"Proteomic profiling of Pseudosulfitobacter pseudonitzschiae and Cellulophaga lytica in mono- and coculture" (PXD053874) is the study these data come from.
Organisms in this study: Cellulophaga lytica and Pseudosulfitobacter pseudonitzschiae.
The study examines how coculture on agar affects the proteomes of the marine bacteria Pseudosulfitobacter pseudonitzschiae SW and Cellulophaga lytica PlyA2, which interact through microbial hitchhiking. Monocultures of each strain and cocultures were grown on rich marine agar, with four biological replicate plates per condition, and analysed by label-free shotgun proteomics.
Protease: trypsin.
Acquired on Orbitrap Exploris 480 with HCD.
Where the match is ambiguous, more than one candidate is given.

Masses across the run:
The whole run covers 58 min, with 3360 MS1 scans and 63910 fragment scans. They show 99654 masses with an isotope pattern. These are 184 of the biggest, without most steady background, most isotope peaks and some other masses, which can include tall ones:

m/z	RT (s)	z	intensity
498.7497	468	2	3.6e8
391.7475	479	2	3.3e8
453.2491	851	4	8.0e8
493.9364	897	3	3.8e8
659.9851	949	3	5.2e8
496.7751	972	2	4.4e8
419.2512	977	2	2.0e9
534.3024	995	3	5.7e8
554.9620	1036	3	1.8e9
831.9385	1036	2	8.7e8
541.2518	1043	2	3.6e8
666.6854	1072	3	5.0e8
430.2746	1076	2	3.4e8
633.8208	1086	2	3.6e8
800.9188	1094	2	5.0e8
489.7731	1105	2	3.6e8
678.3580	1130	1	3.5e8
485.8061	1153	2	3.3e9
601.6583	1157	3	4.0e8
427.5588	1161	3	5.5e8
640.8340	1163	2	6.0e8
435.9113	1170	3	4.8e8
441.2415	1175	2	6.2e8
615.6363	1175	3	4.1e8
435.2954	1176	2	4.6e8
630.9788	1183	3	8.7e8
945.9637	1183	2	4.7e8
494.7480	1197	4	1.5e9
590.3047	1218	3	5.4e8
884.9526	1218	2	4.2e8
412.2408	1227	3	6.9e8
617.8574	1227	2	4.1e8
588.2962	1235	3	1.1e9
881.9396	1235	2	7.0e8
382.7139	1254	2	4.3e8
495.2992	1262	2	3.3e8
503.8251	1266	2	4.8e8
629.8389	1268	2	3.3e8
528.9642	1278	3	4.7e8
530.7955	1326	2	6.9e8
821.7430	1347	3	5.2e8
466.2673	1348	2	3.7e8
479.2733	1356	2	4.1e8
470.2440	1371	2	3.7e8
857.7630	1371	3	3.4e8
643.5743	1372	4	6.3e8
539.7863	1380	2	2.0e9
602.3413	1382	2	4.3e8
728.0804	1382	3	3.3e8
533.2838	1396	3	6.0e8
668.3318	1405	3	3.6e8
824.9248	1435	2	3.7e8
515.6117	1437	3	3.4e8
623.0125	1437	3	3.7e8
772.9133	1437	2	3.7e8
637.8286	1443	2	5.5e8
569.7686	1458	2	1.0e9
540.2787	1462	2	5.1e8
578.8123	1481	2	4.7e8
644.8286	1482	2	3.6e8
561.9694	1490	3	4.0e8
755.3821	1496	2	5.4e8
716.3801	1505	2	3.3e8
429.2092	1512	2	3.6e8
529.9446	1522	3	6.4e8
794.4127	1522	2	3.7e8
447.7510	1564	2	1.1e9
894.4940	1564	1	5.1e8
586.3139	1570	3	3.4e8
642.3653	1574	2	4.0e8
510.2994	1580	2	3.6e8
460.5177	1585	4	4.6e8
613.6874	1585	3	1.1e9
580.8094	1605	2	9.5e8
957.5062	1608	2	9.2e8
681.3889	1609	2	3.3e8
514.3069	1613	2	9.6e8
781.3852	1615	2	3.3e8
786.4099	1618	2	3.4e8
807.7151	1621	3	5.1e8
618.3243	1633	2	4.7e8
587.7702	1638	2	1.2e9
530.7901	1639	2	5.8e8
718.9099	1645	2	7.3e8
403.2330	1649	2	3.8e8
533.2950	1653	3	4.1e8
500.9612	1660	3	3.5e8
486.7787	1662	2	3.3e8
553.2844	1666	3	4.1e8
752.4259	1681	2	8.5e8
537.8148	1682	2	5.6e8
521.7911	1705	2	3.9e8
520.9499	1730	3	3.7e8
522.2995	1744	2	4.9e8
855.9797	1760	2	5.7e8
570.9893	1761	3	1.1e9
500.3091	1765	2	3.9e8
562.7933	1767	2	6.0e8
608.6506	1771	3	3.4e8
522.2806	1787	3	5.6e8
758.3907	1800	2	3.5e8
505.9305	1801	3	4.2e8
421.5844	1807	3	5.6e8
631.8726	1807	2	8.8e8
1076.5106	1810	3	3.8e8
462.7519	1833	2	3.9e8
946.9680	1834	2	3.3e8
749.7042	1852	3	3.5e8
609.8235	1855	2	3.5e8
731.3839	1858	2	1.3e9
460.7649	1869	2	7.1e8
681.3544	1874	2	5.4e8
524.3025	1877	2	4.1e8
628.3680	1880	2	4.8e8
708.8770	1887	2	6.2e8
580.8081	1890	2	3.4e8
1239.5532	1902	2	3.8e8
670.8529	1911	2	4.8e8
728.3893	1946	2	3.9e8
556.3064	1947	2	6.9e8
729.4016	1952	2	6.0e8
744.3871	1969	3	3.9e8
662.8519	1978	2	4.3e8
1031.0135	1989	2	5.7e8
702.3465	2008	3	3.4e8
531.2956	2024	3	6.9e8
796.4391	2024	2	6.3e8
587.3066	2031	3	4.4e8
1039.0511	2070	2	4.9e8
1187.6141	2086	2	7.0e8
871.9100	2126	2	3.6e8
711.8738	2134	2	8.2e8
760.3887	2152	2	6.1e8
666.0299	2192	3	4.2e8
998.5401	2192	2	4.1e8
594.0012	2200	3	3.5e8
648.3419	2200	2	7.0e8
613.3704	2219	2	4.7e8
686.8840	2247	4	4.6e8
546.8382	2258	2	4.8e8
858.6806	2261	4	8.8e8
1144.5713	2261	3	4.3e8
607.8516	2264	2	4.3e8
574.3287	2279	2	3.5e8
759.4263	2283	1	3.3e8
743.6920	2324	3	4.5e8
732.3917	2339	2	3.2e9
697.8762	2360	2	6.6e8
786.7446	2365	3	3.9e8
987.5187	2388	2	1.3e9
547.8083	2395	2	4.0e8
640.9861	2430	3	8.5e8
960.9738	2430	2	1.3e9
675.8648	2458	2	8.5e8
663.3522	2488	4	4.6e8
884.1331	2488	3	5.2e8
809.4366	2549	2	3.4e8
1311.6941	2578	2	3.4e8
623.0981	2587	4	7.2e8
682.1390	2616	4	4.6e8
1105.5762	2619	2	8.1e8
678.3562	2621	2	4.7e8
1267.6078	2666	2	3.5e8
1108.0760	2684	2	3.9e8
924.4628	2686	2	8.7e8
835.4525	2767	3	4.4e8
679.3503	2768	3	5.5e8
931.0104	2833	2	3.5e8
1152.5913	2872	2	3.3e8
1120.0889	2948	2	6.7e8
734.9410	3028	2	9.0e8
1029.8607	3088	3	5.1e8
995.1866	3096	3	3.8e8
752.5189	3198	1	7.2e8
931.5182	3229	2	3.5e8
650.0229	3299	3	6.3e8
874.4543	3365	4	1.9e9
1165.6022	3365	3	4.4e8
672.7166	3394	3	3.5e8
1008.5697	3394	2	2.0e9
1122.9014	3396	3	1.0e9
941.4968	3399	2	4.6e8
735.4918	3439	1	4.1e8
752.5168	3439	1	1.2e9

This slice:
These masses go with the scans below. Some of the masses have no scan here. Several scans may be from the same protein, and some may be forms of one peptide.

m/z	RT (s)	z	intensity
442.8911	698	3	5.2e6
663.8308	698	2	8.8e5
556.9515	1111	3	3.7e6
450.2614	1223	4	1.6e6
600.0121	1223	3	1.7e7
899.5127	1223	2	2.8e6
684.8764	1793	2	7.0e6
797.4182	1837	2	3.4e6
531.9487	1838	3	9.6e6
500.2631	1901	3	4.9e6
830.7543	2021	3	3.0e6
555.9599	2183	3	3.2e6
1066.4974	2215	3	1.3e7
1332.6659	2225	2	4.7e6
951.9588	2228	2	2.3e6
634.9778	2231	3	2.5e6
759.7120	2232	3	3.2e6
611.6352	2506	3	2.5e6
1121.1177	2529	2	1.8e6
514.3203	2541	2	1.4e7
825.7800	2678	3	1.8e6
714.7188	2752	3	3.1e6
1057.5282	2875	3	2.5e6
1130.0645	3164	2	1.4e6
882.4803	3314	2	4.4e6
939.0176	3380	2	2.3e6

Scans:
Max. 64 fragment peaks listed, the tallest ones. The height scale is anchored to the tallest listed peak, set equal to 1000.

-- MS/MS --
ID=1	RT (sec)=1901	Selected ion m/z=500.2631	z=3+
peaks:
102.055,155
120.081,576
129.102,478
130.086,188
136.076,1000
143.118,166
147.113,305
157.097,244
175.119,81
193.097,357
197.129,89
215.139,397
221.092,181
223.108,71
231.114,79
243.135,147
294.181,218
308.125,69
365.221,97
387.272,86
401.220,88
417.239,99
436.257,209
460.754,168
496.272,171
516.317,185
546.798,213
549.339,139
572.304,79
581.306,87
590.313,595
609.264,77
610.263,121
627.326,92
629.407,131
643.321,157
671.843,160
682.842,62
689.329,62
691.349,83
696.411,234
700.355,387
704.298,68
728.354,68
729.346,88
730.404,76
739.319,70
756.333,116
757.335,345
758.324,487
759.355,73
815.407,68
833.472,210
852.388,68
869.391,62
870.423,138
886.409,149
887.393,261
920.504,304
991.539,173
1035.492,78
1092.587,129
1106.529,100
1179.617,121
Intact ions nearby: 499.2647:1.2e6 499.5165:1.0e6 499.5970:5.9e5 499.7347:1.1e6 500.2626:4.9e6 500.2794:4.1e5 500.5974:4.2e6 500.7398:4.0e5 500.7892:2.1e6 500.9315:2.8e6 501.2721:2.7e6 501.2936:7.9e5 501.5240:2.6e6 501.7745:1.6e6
Call: VGYSTASHFIAAFK
Match probability: 0.99
Protein: Transcriptional regulator, AraC family (Celly_1546, F0R9N8)
Assignments: 147.113 [y1+], 294.181 [y2+], 365.221 [y3+], 436.257 [y4+], 549.339 [y5+], 696.411 [y6+], 833.472 [y7+], 417.239 [y7++], 920.504 [y8+], 460.754 [y8++], 991.539 [y9+], 496.272 [y9++], 1092.587 [y10+], 546.798 [y10++], 1179.617 [y11+], 590.313 [y11++], 671.843 [y12++], 700.355 [y13++], 157.097 [b2+], 130.086 [y1-NH3+], 581.306 [y11-H2O++], 691.349 [y13-H2O++], 129.102 [a2+], 193.097 [internal GY-CO], 221.092 [internal GY], 308.125 [internal GYS], 120.081 [Imm-F], 136.076 [Imm-Y]

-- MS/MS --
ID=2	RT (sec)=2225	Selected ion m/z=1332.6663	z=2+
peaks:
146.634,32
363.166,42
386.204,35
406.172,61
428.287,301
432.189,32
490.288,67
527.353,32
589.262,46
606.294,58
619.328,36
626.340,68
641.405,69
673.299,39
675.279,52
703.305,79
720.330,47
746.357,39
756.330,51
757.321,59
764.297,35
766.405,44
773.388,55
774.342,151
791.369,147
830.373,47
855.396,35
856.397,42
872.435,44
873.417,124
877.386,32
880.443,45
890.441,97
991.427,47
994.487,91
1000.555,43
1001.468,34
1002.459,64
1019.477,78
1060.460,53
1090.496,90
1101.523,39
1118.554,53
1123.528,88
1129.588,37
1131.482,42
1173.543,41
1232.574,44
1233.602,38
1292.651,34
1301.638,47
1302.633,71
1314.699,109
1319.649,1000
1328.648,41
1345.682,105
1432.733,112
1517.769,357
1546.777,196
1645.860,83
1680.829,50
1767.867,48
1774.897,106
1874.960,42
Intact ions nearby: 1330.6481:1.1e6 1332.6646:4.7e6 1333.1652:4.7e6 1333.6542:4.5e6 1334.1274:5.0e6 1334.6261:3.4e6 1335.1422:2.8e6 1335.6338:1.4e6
Call: VTNAGYNAVEVNIPVENNFETELK
Match probability: 0.99
Protein: Xylose isomerase domain-containing protein TIM barrel (Celly_2488, F0RI24)
Assignments: 490.288 [y4+], 619.328 [y5+], 766.405 [y6+], 880.443 [y7+], 994.487 [y8+], 1123.528 [y9+], 1319.649 [y11+], 1432.733 [y12+], 1546.777 [y13+], 1645.860 [y14+], 1774.897 [y15+], 386.204 [b4+], 606.294 [b6+], 720.330 [b7+], 791.369 [b8+], 890.441 [b9+], 1019.477 [b10+], 1118.554 [b11+], 1232.574 [b12+], 1345.682 [b13+], 1301.638 [y11-H2O+], 1302.633 [y11-NH3+], 589.262 [b6-NH3+], 703.305 [b7-NH3+], 774.342 [b8-NH3+], 872.435 [b9-H2O+], 873.417 [b9-NH3+], 1001.468 [b10-H2O+], 1002.459 [b10-NH3+], 1101.523 [b11-NH3+], 1328.648 [b13-NH3+], 1767.867 [b17-NH3+], 406.172 [internal NAGY]

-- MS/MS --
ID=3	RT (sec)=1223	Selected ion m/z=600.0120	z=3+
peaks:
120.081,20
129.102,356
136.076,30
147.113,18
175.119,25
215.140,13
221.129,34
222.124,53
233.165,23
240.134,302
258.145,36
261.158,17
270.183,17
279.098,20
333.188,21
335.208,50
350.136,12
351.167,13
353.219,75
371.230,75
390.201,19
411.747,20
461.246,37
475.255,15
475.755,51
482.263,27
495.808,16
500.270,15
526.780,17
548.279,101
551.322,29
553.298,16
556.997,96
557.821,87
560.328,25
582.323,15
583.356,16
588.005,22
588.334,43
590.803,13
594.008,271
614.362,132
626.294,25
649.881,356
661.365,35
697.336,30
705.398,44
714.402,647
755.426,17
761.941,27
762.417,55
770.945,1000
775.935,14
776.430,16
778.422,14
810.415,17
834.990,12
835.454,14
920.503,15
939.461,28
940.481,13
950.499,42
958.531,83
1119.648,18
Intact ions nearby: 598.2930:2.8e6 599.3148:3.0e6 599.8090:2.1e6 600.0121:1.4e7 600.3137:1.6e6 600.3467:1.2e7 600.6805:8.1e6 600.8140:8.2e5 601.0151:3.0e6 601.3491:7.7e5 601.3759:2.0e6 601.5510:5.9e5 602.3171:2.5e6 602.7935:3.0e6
Call: EKLEAIRPVTISQASR
Match probability: 0.99
Protein: tRNA uridine 5-carboxymethylaminomethyl modification enzyme MnmG (mnmG, F0RHB4)
Assignments: 175.119 [y1+], 333.188 [y3+], 461.246 [y4+], 548.279 [y5+], 661.365 [y6+], 762.417 [y7+], 958.531 [y9+], 557.821 [y10++], 614.362 [y11++], 649.881 [y12++], 714.402 [y13++], 770.945 [y14++], 834.990 [y15++], 556.997 [y15+++], 258.145 [b2+], 371.230 [b3+], 500.270 [b4+], 222.124 [y4-H2O++], 705.398 [y13-H2O++], 761.941 [y14-H2O++], 240.134 [b2-H2O+], 353.219 [b3-H2O+], 482.263 [b4-H2O+], 553.298 [b5-H2O+], 411.747 [b7-H2O++], 1119.648 [b10-H2O+], 560.328 [b10-H2O++], 594.008 [prec-H2O+++], 215.140 [internal TI]

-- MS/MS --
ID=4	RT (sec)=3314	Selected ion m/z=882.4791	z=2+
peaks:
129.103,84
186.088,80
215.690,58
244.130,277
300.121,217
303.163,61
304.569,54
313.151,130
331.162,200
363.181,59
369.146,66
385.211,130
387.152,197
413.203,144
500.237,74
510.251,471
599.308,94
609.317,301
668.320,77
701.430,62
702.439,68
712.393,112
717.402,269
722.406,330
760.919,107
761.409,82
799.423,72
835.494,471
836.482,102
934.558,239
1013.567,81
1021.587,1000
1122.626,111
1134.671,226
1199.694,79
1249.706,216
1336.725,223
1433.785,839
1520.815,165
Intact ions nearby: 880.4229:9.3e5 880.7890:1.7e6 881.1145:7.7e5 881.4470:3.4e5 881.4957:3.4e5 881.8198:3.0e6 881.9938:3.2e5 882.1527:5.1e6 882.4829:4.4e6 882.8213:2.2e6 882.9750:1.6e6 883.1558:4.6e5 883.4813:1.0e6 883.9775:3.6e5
Call: SGVSPSDISVLLVFMGR
Match probability: 0.90
Protein: tRNA uridine 5-carboxymethylaminomethyl modification enzyme MnmG (mnmG, F0RHB4)
Assignments: 363.181 [y3+], 510.251 [y4+], 609.317 [y5+], 722.406 [y6+], 835.494 [y7+], 934.558 [y8+], 1021.587 [y9+], 1134.671 [y10+], 1249.706 [y11+], 1336.725 [y12+], 1433.785 [y13+], 717.402 [y13++], 1520.815 [y14+], 760.919 [y14++], 244.130 [b3+], 331.162 [b4+], 313.151 [b4-H2O+], 300.121 [internal PSD], 387.152 [internal SPSD], 413.203 [internal PSDI], 500.237 [internal PSDIS], 599.308 [internal PSDISV]

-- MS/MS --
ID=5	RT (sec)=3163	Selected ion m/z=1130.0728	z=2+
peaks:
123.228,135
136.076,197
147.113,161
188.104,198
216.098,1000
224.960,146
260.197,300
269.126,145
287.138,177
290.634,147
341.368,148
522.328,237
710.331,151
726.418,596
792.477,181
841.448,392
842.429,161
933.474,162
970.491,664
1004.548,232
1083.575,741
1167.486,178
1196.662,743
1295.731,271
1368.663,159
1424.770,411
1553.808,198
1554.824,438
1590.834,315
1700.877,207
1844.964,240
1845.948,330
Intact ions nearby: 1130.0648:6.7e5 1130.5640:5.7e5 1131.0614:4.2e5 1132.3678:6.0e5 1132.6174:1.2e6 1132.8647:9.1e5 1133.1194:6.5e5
Call: NTAQGSFEEVLIEDGFYVLK
Match probability: 0.90
Protein: Transcriptional regulator, AraC family (Celly_1546, F0R9N8)
Assignments: 147.113 [y1+], 260.197 [y2+], 522.328 [y4+], 726.418 [y6+], 841.448 [y7+], 970.491 [y8+], 1083.575 [y9+], 1196.662 [y10+], 1295.731 [y11+], 1424.770 [y12+], 1553.808 [y13+], 1700.877 [y14+], 216.098 [b2+], 287.138 [b3+], 842.429 [y14-NH3++], 269.126 [b3-H2O+], 188.104 [a2+], 136.076 [Imm-Y]

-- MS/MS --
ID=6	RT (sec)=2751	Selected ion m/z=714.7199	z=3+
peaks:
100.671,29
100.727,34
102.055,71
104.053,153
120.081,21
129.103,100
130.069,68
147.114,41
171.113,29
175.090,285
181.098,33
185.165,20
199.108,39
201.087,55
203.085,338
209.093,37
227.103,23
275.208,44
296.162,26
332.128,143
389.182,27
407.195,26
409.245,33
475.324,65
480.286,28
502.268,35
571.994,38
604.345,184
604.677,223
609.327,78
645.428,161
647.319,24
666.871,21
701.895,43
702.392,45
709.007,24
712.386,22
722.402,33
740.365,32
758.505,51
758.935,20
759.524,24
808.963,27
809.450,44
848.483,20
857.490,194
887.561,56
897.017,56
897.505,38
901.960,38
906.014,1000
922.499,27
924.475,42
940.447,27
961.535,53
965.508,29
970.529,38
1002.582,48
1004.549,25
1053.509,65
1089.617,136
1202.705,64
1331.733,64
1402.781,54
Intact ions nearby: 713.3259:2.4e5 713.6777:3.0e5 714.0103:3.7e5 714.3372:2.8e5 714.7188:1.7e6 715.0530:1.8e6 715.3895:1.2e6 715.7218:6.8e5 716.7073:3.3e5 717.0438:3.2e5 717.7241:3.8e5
Call: MAEPPTLAELSDEIGLSLKK
Match probability: 0.99
Protein: Transcriptional regulator, AraC family (Celly_1546, F0R9N8)
Assignments: 147.114 [y1+], 275.208 [y2+], 475.324 [y4+], 645.428 [y6+], 758.505 [y7+], 887.561 [y8+], 1002.582 [y9+], 1089.617 [y10+], 1202.705 [y11+], 1331.733 [y12+], 1402.781 [y13+], 701.895 [y13++], 808.963 [y15++], 857.490 [y16++], 906.014 [y17++], 604.345 [y17+++], 970.529 [y18++], 203.085 [b2+], 332.128 [b3+], 740.365 [b7+], 940.447 [b9+], 129.103 [y1-H2O+], 848.483 [y16-H2O++], 897.017 [y17-H2O++], 897.505 [y17-NH3++], 961.535 [y18-H2O++], 175.090 [a2+], 171.113 [internal IG], 181.098 [internal PT-H2O], 199.108 [internal PT], 201.087 [internal AE], 209.093 [internal EP-H2O], 227.103 [internal EP], 296.162 [internal PPT], 409.245 [internal PPTL], 609.327 [internal PPTLAE], 102.055 [Imm-E], 104.053 [Imm-M], 604.677 [y17+++ iso1], 702.392 [y13++ iso1]

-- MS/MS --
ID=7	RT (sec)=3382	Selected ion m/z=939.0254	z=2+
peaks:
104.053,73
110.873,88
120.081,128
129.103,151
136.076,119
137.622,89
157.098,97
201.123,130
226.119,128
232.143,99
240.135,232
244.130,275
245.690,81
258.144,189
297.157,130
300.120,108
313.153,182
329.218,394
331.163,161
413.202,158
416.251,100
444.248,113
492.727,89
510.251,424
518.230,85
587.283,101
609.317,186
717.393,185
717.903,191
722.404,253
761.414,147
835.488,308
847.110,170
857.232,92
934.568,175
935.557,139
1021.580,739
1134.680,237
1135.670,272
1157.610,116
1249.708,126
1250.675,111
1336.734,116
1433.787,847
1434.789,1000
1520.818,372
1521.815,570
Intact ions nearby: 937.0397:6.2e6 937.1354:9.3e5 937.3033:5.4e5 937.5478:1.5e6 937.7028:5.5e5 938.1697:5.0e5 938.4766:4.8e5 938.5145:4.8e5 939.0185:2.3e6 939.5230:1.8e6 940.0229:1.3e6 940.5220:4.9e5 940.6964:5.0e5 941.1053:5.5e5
Against scan 4, the neutral mass is about 113.09 Da heavier. The peaks in common include that scan's y8+, y9+, y10+, y11+, y12+, y13+, y13++ and y14+. Moved by the same mass: scan 4's b4+ to 444.248 (b5+ here).
Call: ISGVSPSDISVLLVFMGR
Match probability: 0.90
Protein: tRNA uridine 5-carboxymethylaminomethyl modification enzyme MnmG (mnmG, F0RHB4)
Assignments: 232.143 [y2+], 510.251 [y4+], 609.317 [y5+], 722.404 [y6+], 835.488 [y7+], 934.568 [y8+], 1021.580 [y9+], 1134.680 [y10+], 1249.708 [y11+], 1336.734 [y12+], 1433.787 [y13+], 717.393 [y13++], 1520.818 [y14+], 201.123 [b2+], 258.144 [b3+], 444.248 [b5+], 240.135 [b3-H2O+], 1250.675 [b13-H2O+], 416.251 [a5+], 129.103 [internal GV-CO], 157.098 [internal GV], 226.119 [internal SGV-H2O], 244.130 [internal SGV], 300.120 [internal PSD], 331.163 [internal SGVS], 413.202 [internal PSDI], 104.053 [Imm-M], 120.081 [Imm-F], 1434.789 [y13+ iso1], 1521.815 [y14+ iso1]

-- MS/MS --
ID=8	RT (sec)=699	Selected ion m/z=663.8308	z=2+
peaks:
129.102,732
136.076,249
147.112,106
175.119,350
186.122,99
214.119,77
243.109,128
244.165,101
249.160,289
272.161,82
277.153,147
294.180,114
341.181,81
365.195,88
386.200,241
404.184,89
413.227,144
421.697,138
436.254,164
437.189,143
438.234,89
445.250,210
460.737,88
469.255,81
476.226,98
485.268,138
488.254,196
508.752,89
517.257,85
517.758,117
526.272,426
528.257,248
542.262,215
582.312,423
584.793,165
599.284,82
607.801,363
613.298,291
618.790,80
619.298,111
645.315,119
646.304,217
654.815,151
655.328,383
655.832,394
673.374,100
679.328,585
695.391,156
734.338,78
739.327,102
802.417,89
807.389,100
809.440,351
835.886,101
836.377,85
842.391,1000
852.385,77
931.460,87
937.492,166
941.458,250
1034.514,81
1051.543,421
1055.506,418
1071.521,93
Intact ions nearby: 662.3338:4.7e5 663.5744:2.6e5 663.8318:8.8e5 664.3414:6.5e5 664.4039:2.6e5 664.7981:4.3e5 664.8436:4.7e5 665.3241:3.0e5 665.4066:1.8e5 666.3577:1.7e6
Call: TGINVYHETHR
Match probability: 0.99
Protein: Xylose isomerase domain-containing protein TIM barrel (Celly_2488, F0RI24)
Assignments: 175.119 [y1+], 413.227 [y3+], 542.262 [y4+], 679.328 [y5+], 842.391 [y6+], 421.697 [y6++], 941.458 [y7+], 1055.506 [y8+], 528.257 [y8++], 584.793 [y9++], 613.298 [y10++], 272.161 [b3+], 386.200 [b4+], 485.268 [b5+], 244.165 [a3+], 654.815 [prec-H2O++], 655.328 [prec-NH3++], 186.122 [internal NV-CO], 214.119 [internal NV], 136.076 [Imm-Y], 655.832 [prec-NH3++ iso1]
Probably co-isolated: LYNQNLHNGVR [z=2] - 277.153 [b2+], 445.250 [y4+], 582.312 [y5+], 695.391 [y6+], 809.440 [y7+], 937.492 [y8+], 1051.543 [y9+]

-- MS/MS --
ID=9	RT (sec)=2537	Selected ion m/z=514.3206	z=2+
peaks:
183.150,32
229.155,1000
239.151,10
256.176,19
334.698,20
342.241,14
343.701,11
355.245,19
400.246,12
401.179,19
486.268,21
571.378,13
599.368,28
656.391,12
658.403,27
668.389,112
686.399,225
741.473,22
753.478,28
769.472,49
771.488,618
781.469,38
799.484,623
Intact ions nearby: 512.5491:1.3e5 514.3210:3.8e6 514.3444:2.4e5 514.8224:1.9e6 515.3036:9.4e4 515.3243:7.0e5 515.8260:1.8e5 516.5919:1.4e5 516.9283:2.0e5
Call: unknown

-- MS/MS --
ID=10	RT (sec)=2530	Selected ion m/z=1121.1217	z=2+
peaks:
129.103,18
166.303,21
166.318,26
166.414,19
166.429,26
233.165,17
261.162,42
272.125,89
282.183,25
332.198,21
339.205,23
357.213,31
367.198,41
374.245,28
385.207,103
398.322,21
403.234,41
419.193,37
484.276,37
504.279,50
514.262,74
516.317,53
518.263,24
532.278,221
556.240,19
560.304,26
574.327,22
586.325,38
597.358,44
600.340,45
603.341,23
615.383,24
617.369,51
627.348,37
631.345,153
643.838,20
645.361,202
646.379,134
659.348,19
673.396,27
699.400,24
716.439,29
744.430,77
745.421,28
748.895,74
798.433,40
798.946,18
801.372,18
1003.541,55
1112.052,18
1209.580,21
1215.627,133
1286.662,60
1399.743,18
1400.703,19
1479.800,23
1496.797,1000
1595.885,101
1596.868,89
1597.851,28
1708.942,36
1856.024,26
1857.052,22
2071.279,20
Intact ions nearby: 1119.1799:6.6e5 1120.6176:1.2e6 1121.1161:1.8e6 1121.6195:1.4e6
Call: unknown

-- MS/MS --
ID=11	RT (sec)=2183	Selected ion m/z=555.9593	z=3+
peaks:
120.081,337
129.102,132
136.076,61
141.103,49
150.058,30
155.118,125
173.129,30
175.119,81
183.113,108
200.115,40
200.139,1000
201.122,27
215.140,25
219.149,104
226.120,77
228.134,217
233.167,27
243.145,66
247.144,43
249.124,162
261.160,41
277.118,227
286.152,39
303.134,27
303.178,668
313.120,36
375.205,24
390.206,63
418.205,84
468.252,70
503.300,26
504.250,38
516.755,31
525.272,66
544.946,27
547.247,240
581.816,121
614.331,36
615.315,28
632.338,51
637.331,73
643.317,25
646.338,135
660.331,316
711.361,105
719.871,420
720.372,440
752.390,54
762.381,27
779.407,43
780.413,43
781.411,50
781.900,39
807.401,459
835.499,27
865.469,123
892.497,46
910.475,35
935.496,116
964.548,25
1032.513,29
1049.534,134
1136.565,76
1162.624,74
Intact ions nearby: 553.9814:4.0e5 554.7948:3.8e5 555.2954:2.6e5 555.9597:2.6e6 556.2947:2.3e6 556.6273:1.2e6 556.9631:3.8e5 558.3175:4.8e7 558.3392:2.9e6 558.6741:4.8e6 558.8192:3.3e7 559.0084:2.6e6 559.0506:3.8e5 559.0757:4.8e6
Call: NIFELNKFIEDQR
Match probability: 0.99
Protein: Permease YjgP/YjgQ family protein (Celly_0396, F0RIA5)
Assignments: 175.119 [y1+], 303.178 [y2+], 418.205 [y3+], 547.247 [y4+], 660.331 [y5+], 807.401 [y6+], 935.496 [y7+], 468.252 [y7++], 1049.534 [y8+], 525.272 [y8++], 1162.624 [y9+], 581.816 [y9++], 646.338 [y10++], 719.871 [y11++], 228.134 [b2+], 375.205 [b3+], 504.250 [b4+], 286.152 [y2-NH3+], 1032.513 [y8-NH3+], 516.755 [y8-NH3++], 637.331 [y10-H2O++], 711.361 [y11-NH3++], 200.139 [a2+], 233.167 [internal IF-CO], 243.145 [internal NK], 249.124 [internal FE-CO], 261.160 [internal IF], 277.118 [internal FE], 390.206 [internal IFE], 503.300 [internal LNKF], 120.081 [Imm-F], 720.372 [y11++ iso1]

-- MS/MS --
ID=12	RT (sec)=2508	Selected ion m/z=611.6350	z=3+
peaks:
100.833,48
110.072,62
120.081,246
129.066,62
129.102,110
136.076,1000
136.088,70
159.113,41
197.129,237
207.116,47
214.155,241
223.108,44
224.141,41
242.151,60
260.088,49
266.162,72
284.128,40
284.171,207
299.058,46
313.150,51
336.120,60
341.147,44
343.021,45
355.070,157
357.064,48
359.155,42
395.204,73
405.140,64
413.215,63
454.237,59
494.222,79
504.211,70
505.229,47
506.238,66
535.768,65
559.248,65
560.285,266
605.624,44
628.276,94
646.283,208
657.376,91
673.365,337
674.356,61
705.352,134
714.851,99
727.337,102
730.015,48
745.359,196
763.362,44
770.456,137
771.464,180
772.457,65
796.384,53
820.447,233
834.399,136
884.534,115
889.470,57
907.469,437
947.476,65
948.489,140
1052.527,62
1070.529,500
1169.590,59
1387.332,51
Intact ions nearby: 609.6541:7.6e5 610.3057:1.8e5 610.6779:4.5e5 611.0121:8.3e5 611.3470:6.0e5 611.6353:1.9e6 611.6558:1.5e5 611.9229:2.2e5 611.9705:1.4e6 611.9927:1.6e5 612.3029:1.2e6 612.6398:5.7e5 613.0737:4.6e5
Call: QIYGDSVYSFLFEHK
Match probability: 0.99
Protein: Transcriptional regulator, AraC family (Celly_1546, F0R9N8)
Assignments: 284.171 [y2+], 413.215 [y3+], 560.285 [y4+], 673.365 [y5+], 820.447 [y6+], 907.469 [y7+], 454.237 [y7++], 1070.529 [y8+], 535.768 [y8++], 1169.590 [y9+], 714.851 [y12++], 796.384 [y13++], 242.151 [b2+], 763.362 [b7+], 129.102 [y1-H2O+], 266.162 [y2-H2O+], 395.204 [y3-H2O+], 889.470 [y7-H2O+], 1052.527 [y8-H2O+], 224.141 [b2-H2O+], 559.248 [b5-H2O+], 646.283 [b6-H2O+], 745.359 [b7-H2O+], 214.155 [a2+], 605.624 [prec-H2O+++], 260.088 [internal GDS], 336.120 [internal YGD], 359.155 [internal GDSV], 110.072 [Imm-H], 120.081 [Imm-F], 136.076 [Imm-Y]

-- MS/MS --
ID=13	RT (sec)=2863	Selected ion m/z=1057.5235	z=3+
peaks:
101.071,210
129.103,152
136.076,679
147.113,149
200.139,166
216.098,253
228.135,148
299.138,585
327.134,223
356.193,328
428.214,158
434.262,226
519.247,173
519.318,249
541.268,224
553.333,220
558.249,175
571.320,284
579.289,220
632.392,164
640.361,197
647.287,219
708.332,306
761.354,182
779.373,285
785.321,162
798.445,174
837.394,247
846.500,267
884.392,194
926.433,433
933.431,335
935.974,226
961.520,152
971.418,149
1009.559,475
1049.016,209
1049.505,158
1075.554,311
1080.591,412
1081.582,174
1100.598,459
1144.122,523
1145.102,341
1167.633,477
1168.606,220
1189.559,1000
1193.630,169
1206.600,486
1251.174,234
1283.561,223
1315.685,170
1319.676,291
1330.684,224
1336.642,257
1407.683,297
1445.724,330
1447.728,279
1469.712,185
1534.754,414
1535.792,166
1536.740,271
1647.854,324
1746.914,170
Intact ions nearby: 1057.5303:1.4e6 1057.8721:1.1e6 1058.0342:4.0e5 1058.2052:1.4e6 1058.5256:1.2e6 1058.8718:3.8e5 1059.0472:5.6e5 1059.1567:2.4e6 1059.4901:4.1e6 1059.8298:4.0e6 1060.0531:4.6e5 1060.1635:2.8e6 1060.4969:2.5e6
Call: YYSQENVSPATAIVLSQIMNYNLHSSIK
Match probability: 0.90
Protein: Transcriptional regulator, AraC family (Celly_1546, F0R9N8)
Assignments: 147.113 [y1+], 434.262 [y4+], 571.320 [y5+], 798.445 [y7+], 961.520 [y8+], 1075.554 [y9+], 1206.600 [y10+], 1319.676 [y11+], 1447.728 [y12+], 1534.754 [y13+], 1647.854 [y14+], 1746.914 [y15+], 1100.598 [y20++], 1144.122 [y21++], 1193.630 [y22++], 327.134 [b2+], 785.321 [b6+], 884.392 [b7+], 971.418 [b8+], 129.103 [y1-H2O+], 1189.559 [y10-NH3+], 299.138 [a2+], 200.139 [internal NL-CO], 216.098 [internal SQ], 228.135 [internal NL], 553.333 [internal PATAIV], 101.071 [Imm-Q], 136.076 [Imm-Y]

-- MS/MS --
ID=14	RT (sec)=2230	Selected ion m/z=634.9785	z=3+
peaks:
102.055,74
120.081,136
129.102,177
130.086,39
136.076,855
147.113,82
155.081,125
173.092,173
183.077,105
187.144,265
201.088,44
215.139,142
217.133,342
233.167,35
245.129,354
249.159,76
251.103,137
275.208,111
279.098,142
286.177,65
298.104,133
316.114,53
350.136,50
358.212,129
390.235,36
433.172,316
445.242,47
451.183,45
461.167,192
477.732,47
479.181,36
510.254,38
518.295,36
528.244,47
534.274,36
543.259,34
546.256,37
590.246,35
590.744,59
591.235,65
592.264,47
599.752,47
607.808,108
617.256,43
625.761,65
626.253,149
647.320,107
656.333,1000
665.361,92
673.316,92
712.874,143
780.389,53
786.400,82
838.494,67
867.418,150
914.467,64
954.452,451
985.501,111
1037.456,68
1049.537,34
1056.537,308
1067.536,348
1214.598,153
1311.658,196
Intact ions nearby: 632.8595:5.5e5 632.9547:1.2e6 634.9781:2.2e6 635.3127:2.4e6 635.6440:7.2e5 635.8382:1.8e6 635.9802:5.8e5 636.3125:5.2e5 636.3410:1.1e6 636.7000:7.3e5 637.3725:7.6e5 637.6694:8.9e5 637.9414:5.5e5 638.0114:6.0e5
Call: EADYIPFLSSDFQDKK
Match probability: 0.99
Protein: Transcriptional regulator, AraC family (Celly_1546, F0R9N8)
Assignments: 147.113 [y1+], 275.208 [y2+], 390.235 [y3+], 518.295 [y4+], 665.361 [y5+], 780.389 [y6+], 867.418 [y7+], 954.452 [y8+], 477.732 [y8++], 1067.536 [y9+], 534.274 [y9++], 1214.598 [y10+], 607.808 [y10++], 1311.658 [y11+], 656.333 [y11++], 712.874 [y12++], 201.088 [b2+], 316.114 [b3+], 479.181 [b4+], 592.264 [b5+], 129.102 [y1-H2O+], 130.086 [y1-NH3+], 1049.537 [y9-H2O+], 647.320 [y11-H2O++], 183.077 [b2-H2O+], 298.104 [b3-H2O+], 461.167 [b4-H2O+], 102.055 [a1+], 173.092 [a2+], 451.183 [a4+], 217.133 [internal PF-CO], 245.129 [internal PF], 251.103 [internal DY-CO], 279.098 [internal DY], 350.136 [internal ADY], 358.212 [internal IPF], 445.242 [internal PFLS], 120.081 [Imm-F], 136.076 [Imm-Y]
Probably co-isolated: TLAAQLYSEFK [z=2] - 215.139 [b2+], 286.177 [b3+], 510.254 [y4+], 673.316 [y5+], 786.400 [y6+], 914.467 [y7+], 985.501 [y8+], 1056.537 [y9+]

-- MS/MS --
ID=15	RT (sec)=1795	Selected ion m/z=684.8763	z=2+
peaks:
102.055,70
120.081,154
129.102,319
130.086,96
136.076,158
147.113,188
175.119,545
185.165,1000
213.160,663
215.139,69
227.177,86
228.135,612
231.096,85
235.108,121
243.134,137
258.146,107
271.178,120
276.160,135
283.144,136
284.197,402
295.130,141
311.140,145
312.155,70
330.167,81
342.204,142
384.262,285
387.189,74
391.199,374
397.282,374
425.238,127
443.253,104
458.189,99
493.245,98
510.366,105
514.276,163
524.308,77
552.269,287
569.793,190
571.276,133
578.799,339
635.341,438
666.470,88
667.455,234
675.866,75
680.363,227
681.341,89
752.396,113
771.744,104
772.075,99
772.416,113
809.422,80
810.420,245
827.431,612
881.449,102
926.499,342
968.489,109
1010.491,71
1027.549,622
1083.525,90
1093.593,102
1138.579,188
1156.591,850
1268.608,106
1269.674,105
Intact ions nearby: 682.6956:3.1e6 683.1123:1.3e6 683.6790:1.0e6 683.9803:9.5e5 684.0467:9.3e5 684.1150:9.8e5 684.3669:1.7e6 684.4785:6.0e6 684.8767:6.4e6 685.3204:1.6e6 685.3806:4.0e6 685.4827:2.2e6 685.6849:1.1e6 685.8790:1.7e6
Call: VLETVFKFEEK
Match probability: 0.99
Protein: Xylose isomerase domain-containing protein TIM barrel (Celly_2488, F0RI24)
Assignments: 147.113 [y1+], 552.269 [y4+], 680.363 [y5+], 827.431 [y6+], 926.499 [y7+], 1027.549 [y8+], 514.276 [y8++], 1156.591 [y9+], 578.799 [y9++], 1269.674 [y10+], 635.341 [y10++], 213.160 [b2+], 342.204 [b3+], 443.253 [b4+], 1093.593 [b9+], 129.102 [y1-H2O+], 130.086 [y1-NH3+], 258.146 [y2-H2O+], 387.189 [y3-H2O+], 809.422 [y6-H2O+], 1138.579 [y9-H2O+], 569.793 [y9-H2O++], 425.238 [b4-H2O+], 524.308 [b5-H2O+], 185.165 [a2+], 675.866 [prec-H2O++], 215.139 [internal LE-CO], 231.096 [internal ET], 243.134 [internal LE], 312.155 [internal ETV-H2O], 330.167 [internal ETV], 102.055 [Imm-E], 120.081 [Imm-F]

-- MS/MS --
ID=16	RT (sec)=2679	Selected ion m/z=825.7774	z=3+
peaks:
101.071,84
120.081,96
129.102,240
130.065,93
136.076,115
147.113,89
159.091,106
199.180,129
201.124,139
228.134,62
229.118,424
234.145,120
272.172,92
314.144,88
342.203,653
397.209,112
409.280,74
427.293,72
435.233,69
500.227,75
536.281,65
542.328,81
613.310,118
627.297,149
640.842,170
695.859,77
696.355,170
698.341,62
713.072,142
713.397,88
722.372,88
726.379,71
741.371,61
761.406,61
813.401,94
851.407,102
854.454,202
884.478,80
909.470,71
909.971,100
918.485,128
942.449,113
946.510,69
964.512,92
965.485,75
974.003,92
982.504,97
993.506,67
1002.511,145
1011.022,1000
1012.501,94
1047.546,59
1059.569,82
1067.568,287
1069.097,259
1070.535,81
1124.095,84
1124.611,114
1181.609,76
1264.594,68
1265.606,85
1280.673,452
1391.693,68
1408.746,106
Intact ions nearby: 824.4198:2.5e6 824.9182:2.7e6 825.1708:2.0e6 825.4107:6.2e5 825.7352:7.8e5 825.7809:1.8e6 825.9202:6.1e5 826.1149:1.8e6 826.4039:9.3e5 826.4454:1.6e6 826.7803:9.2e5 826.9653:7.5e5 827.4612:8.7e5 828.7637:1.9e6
Call: LDLIGQQWLQPLKESVTEYSK
Match probability: 0.99
Protein: Xylose isomerase domain-containing protein TIM barrel (Celly_2488, F0RI24)
Assignments: 147.113 [y1+], 234.145 [y2+], 397.209 [y3+], 627.297 [y5+], 726.379 [y6+], 813.401 [y7+], 942.449 [y8+], 1070.535 [y9+], 1280.673 [y11+], 640.842 [y11++], 1408.746 [y12+], 761.406 [y13++], 854.454 [y14++], 918.485 [y15++], 982.504 [y16++], 1011.022 [y17++], 1124.095 [y19++], 1181.609 [y20++], 229.118 [b2+], 342.203 [b3+], 1067.568 [b9+], 129.102 [y1-H2O+], 1391.693 [y12-NH3+], 695.859 [y12-H2O++], 696.355 [y12-NH3++], 909.470 [y15-H2O++], 909.971 [y15-NH3++], 974.003 [y16-NH3++], 1002.511 [y17-NH3++], 201.124 [a2+], 314.144 [internal GQQ], 500.227 [internal GQQW], 101.071 [Imm-Q], 136.076 [Imm-Y], 159.091 [Imm-W]
Probably co-isolated: NHPSIFQWSIGNEIEWTYPR [z=3] - 272.172 [y2+], 435.233 [y3+], 536.281 [y4+], 851.407 [y6+], 1264.594 [y10+]

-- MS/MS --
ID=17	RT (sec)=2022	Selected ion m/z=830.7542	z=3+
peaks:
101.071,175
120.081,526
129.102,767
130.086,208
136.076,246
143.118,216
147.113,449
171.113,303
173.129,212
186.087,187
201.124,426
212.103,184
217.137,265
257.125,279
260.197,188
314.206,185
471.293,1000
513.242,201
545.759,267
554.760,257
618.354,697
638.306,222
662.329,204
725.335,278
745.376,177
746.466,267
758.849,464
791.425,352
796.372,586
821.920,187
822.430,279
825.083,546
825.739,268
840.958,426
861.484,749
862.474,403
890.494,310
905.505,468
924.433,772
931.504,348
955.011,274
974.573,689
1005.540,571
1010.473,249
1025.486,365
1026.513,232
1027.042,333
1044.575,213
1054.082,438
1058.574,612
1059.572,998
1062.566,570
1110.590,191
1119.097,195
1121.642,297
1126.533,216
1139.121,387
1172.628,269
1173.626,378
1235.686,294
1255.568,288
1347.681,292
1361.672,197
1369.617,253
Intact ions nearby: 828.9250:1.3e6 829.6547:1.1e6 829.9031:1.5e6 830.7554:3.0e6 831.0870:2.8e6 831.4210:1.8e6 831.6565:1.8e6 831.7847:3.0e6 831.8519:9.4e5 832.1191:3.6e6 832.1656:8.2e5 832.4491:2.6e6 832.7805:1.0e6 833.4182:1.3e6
Call: GRFNYSAQTTENFIDKFPNLK
Match probability: 0.99
Protein: Xylose isomerase domain-containing protein TIM barrel (Celly_2488, F0RI24)
Assignments: 147.113 [y1+], 260.197 [y2+], 471.293 [y4+], 618.354 [y5+], 746.466 [y6+], 861.484 [y7+], 974.573 [y8+], 1121.642 [y9+], 1235.686 [y10+], 638.306 [b5+], 725.335 [b6+], 796.372 [b7+], 924.433 [b8+], 1025.486 [b9+], 513.242 [b9++], 1126.533 [b10+], 1255.568 [b11+], 1369.617 [b12+], 758.849 [b13++], 1010.473 [b17++], 129.102 [y1-H2O+], 130.086 [y1-NH3+], 1347.681 [y11-NH3+], 554.760 [b10-H2O++], 825.083 [prec-NH3+++], 212.103 [internal PN], 101.071 [Imm-Q], 120.081 [Imm-F], 136.076 [Imm-Y]

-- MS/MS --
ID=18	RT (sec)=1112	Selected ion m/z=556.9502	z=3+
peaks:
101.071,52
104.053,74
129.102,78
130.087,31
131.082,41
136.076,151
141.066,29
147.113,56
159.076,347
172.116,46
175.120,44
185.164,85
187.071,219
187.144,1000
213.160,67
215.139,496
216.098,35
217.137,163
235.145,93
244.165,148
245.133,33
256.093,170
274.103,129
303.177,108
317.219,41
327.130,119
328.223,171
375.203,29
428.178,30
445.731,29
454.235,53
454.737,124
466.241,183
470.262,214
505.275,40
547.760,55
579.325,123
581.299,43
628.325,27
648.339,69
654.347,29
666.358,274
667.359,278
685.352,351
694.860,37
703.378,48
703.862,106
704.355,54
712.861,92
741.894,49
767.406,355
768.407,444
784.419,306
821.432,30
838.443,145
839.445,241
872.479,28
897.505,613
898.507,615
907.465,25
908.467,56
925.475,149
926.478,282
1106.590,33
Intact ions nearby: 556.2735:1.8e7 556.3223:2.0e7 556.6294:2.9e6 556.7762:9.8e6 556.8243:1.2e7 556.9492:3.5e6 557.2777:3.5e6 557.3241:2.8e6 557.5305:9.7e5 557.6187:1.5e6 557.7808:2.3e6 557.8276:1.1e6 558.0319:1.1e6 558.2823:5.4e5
Call: MLETGQHNVNEVGLK
Match probability: 0.90
Protein: Transcriptional regulator, AraC family (Celly_1546, F0R9N8)
Assignments: 147.113 [y1+], 317.219 [y3+], 872.479 [y8+], 505.275 [y9++], 648.339 [y12++], 712.861 [y13++], 245.133 [b2+], 129.102 [y1-H2O+], 130.087 [y1-NH3+], 703.862 [y13-H2O++], 217.137 [a2+], 101.071 [Imm-Q], 104.053 [Imm-M]
Probably co-isolated: DASATSLYGAR [z=2] - 175.120 [y1+], 187.071 [b2+], 274.103 [b3+], 303.177 [y3+], 466.241 [y4+], 579.325 [y5+], 666.358 [y6+], 767.406 [y7+], 838.443 [y8+], 925.475 [y9+]

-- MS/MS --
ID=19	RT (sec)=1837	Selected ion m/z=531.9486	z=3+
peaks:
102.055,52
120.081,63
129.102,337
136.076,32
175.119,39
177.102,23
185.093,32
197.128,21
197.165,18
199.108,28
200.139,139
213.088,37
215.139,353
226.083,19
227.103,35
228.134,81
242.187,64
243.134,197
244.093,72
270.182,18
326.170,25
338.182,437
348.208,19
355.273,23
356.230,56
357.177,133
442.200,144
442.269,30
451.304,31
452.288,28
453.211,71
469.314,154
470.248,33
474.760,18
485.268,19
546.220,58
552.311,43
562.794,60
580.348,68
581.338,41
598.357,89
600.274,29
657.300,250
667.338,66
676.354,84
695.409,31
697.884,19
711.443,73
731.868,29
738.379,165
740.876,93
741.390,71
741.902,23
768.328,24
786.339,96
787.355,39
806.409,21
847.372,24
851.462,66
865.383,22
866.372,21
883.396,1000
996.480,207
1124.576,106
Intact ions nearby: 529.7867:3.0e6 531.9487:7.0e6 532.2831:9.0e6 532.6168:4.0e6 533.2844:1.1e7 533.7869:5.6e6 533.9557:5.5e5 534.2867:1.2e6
Call: LENIKIPEGFDYR
Match probability: 0.99
Protein: tRNA uridine 5-carboxymethylaminomethyl modification enzyme MnmG (mnmG, F0RHB4)
Assignments: 175.119 [y1+], 338.182 [y2+], 453.211 [y3+], 600.274 [y4+], 657.300 [y5+], 786.339 [y6+], 883.396 [y7+], 442.200 [y7++], 996.480 [y8+], 1124.576 [y9+], 562.794 [y9++], 676.354 [y11++], 740.876 [y12++], 243.134 [b2+], 357.177 [b3+], 598.357 [b5+], 711.443 [b6+], 768.328 [y6-H2O+], 865.383 [y7-H2O+], 866.372 [y7-NH3+], 731.868 [y12-H2O++], 580.348 [b5-H2O+], 215.139 [a2+], 199.108 [internal PE-CO], 200.139 [internal NI-CO], 226.083 [internal EN-H2O], 227.103 [internal PE], 228.134 [internal NI], 242.187 [internal IK], 244.093 [internal EN], 355.273 [internal IKI], 356.230 [internal NIK], 469.314 [internal NIKI], 485.268 [internal ENIK], 546.220 [internal PEGFD], 102.055 [Imm-E], 120.081 [Imm-F], 136.076 [Imm-Y]

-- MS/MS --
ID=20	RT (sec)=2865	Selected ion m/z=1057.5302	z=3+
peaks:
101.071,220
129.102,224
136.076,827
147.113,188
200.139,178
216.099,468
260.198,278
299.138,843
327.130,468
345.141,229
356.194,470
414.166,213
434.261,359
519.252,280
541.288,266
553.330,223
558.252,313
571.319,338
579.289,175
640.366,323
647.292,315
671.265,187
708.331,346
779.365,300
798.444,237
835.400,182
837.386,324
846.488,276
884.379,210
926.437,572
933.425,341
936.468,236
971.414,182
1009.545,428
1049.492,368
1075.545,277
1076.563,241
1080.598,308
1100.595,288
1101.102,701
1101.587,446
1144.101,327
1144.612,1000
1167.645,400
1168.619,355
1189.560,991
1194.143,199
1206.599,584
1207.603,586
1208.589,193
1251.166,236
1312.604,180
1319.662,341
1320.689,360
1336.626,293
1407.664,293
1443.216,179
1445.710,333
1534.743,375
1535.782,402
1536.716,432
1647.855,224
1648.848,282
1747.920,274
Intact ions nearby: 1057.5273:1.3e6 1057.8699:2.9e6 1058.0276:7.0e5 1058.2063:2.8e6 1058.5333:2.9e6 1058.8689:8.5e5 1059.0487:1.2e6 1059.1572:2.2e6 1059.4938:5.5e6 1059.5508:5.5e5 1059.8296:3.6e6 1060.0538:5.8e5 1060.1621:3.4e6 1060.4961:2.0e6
Same precursor as scan 13 and at about the same time. Shared peaks include scan 13's y7+, y9+, y10+, y11+, y13+, y14+, y20++ and y21++.
Call: YYSQENVSPATAIVLSQIMNYNLHSSIK
Match probability: 0.99
Protein: Transcriptional regulator, AraC family (Celly_1546, F0R9N8)
Assignments: 147.113 [y1+], 260.198 [y2+], 434.261 [y4+], 571.319 [y5+], 798.444 [y7+], 1075.545 [y9+], 1206.599 [y10+], 1319.662 [y11+], 1534.743 [y13+], 1647.855 [y14+], 1100.595 [y20++], 1144.101 [y21++], 327.130 [b2+], 414.166 [b3+], 671.265 [b5+], 884.379 [b7+], 971.414 [b8+], 129.102 [y1-H2O+], 1189.560 [y10-NH3+], 1407.664 [b13-NH3+], 299.138 [a2+], 345.141 [internal SQE], 553.330 [internal PATAIV], 101.071 [Imm-Q], 136.076 [Imm-Y], 1101.102 [y20++ iso1], 1207.603 [y10+ iso1], 1648.848 [y14+ iso1]

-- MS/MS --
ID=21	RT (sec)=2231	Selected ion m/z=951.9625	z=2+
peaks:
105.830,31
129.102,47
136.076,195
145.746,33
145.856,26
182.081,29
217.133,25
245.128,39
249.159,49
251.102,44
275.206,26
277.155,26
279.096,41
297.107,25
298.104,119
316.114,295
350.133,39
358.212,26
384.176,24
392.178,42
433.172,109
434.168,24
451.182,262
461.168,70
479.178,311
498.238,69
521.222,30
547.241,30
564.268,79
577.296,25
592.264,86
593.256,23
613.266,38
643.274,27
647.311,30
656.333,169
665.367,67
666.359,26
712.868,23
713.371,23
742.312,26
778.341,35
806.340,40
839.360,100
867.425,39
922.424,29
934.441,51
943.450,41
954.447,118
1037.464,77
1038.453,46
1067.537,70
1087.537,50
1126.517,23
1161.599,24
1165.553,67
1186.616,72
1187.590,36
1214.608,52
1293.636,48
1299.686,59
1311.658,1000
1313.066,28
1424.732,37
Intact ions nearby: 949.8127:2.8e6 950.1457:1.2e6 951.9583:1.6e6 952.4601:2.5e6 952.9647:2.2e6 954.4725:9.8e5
Same neutral mass as scan 14, in a different charge state and at about the same time. The peaks in common include scan 14's y5+, y7+, y8+, y9+, y10+, y11+, y11++ and y12++.
Call: EADYIPFLSSDFQDKK
Match probability: 0.99
Protein: Transcriptional regulator, AraC family (Celly_1546, F0R9N8)
Assignments: 275.206 [y2+], 665.367 [y5+], 867.425 [y7+], 954.447 [y8+], 1067.537 [y9+], 1214.608 [y10+], 1311.658 [y11+], 656.333 [y11++], 1424.732 [y12+], 712.868 [y12++], 316.114 [b3+], 479.178 [b4+], 592.264 [b5+], 129.102 [y1-H2O+], 1293.636 [y11-H2O+], 298.104 [b3-H2O+], 461.168 [b4-H2O+], 451.182 [a4+], 564.268 [a5+], 943.450 [prec-NH3++], 217.133 [internal PF-CO], 245.128 [internal PF], 249.159 [internal YI-CO], 251.102 [internal DY-CO], 277.155 [internal YI], 279.096 [internal DY], 350.133 [internal ADY], 358.212 [internal IPF], 136.076 [Imm-Y], 713.371 [y12++ iso1]

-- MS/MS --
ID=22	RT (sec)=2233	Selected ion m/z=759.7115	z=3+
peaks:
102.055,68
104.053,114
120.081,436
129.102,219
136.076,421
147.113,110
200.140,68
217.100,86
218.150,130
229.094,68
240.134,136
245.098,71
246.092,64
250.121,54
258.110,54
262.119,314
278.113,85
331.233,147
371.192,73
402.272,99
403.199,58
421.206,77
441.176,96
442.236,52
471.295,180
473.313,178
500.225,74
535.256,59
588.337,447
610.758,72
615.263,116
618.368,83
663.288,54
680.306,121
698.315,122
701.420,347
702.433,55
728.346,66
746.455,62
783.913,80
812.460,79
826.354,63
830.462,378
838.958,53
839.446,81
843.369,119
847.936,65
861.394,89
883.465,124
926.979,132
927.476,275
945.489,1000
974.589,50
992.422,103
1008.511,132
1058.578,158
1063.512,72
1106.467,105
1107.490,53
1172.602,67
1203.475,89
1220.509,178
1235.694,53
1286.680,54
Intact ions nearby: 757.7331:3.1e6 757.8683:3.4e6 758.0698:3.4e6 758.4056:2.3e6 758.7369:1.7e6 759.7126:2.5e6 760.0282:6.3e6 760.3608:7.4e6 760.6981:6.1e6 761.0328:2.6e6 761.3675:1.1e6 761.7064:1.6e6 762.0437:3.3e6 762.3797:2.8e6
Compared with scan 17, the neutral mass is about 213.13 Da lighter. The peaks in common include scan 17's y1+, y4+, y5+, y6+ and y10+.
Call: FNYSAQTTENFIDKFPNLK
Match probability: 0.99
Protein: Xylose isomerase domain-containing protein TIM barrel (Celly_2488, F0RI24)
Assignments: 147.113 [y1+], 471.295 [y4+], 618.368 [y5+], 746.455 [y6+], 1235.694 [y10+], 783.913 [y13++], 847.936 [y14++], 883.465 [y15++], 926.979 [y16++], 1008.511 [y17++], 262.119 [b2+], 129.102 [y1-H2O+], 102.055 [Imm-E], 120.081 [Imm-F], 136.076 [Imm-Y], 927.476 [y16++ iso1]
Probably co-isolated: EKYNYYMNNLDEIDAALAK [z=3] - 218.150 [y2+], 331.233 [y3+], 402.272 [y4+], 473.313 [y5+], 535.256 [b4+], 588.337 [y6+], 698.315 [b5+], 701.420 [y7+], 830.462 [y8+], 945.489 [y9+], 992.422 [b7+], 1058.578 [y10+], 1106.467 [b8+], 1220.509 [b9+]

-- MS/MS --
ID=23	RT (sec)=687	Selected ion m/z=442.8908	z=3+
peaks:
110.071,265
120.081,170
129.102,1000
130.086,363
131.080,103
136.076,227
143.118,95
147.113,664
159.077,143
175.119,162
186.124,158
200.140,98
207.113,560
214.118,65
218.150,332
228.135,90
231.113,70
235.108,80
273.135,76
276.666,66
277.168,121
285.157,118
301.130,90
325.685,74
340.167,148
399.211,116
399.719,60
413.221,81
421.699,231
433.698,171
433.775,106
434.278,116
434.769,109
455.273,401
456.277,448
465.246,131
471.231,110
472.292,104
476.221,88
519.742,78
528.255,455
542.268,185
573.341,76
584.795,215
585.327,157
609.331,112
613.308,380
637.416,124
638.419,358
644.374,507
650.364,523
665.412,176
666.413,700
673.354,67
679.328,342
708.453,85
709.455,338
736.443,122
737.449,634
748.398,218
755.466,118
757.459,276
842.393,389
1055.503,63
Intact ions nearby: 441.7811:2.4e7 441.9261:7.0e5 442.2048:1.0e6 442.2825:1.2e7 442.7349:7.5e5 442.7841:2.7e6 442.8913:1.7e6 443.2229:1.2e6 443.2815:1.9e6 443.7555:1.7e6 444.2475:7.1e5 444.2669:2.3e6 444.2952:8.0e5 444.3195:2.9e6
The same neutral mass as scan 8, at another charge and at about the same time. Recurring here: scan 8's y4+, y5+, y6+, y6++, y8+, y8++, y9++ and y10++.
Call: TGINVYHETHR
Match probability: 0.99
Protein: Xylose isomerase domain-containing protein TIM barrel (Celly_2488, F0RI24)
Assignments: 175.119 [y1+], 413.221 [y3+], 542.268 [y4+], 679.328 [y5+], 340.167 [y5++], 842.393 [y6+], 421.699 [y6++], 471.231 [y7++], 1055.503 [y8+], 528.255 [y8++], 584.795 [y9++], 613.308 [y10++], 159.077 [b2+], 519.742 [y8-NH3++], 131.080 [a2+], 285.157 [internal GIN], 110.071 [Imm-H], 136.076 [Imm-Y]

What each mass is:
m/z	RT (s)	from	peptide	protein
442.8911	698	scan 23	TGINVYHETHR	Xylose isomerase domain-containing protein TIM barrel (F0RI24)
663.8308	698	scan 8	TGINVYHETHR	Xylose isomerase domain-containing protein TIM barrel (F0RI24)
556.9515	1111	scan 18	MLETGQHNVNEVGLK	Transcriptional regulator, AraC family (F0R9N8)
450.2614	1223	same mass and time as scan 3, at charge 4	EKLEAIRPVTISQASR	mnmG
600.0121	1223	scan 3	EKLEAIRPVTISQASR	mnmG
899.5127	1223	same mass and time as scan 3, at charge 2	EKLEAIRPVTISQASR	mnmG
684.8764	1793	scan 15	VLETVFKFEEK	Xylose isomerase domain-containing protein TIM barrel (F0RI24)
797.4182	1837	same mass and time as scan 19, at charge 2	LENIKIPEGFDYR	mnmG
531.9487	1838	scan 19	LENIKIPEGFDYR	mnmG
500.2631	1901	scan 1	VGYSTASHFIAAFK	Transcriptional regulator, AraC family (F0R9N8)
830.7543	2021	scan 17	GRFNYSAQTTENFIDKFPNLK	Xylose isomerase domain-containing protein TIM barrel (F0RI24)
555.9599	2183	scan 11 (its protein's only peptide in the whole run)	NIFELNKFIEDQR	Permease YjgP/YjgQ family protein (F0RIA5) (rests on one peptide)
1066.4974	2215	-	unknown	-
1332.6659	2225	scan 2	VTNAGYNAVEVNIPVENNFETELK	Xylose isomerase domain-containing protein TIM barrel (F0RI24)
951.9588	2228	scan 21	EADYIPFLSSDFQDKK	Transcriptional regulator, AraC family (F0R9N8)
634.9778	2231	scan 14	EADYIPFLSSDFQDKK	Transcriptional regulator, AraC family (F0R9N8)
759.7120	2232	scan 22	FNYSAQTTENFIDKFPNLK	Xylose isomerase domain-containing protein TIM barrel (F0RI24)
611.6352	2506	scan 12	QIYGDSVYSFLFEHK	Transcriptional regulator, AraC family (F0R9N8)
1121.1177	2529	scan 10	unknown	-
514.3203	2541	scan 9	unknown	-
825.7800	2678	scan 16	LDLIGQQWLQPLKESVTEYSK	Xylose isomerase domain-containing protein TIM barrel (F0RI24)
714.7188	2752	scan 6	MAEPPTLAELSDEIGLSLKK	Transcriptional regulator, AraC family (F0R9N8)
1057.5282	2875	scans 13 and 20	YYSQENVSPATAIVLSQIMNYNLHSSIK	Transcriptional regulator, AraC family (F0R9N8)
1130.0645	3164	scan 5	NTAQGSFEEVLIEDGFYVLK	Transcriptional regulator, AraC family (F0R9N8)
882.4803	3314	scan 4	SGVSPSDISVLLVFMGR	mnmG
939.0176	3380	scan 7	ISGVSPSDISVLLVFMGR	mnmG

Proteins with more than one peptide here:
- Scans 1, 5, 6, 12, 13, 14, 18, 20 and 21: 7 peptides of Transcriptional regulator, AraC family (Celly_1546, F0R9N8). These scans cover residues 5-24, 111-154, 204-223, 230-244 and 251-279 of its 296 residues.
- Scans 2, 8, 15, 16, 17, 22 and 23: 6 peptides of Xylose isomerase domain-containing protein TIM barrel (Celly_2488, F0RI24). These scans cover residues 24-47, 55-75 and 109-151 of its 274 residues.
- Scans 3, 4, 7 and 19: 4 peptides of tRNA uridine 5-carboxymethylaminomethyl modification enzyme MnmG (mnmG, F0RHB4). These scans cover residues 566-578 and 589-622 of its 622 residues.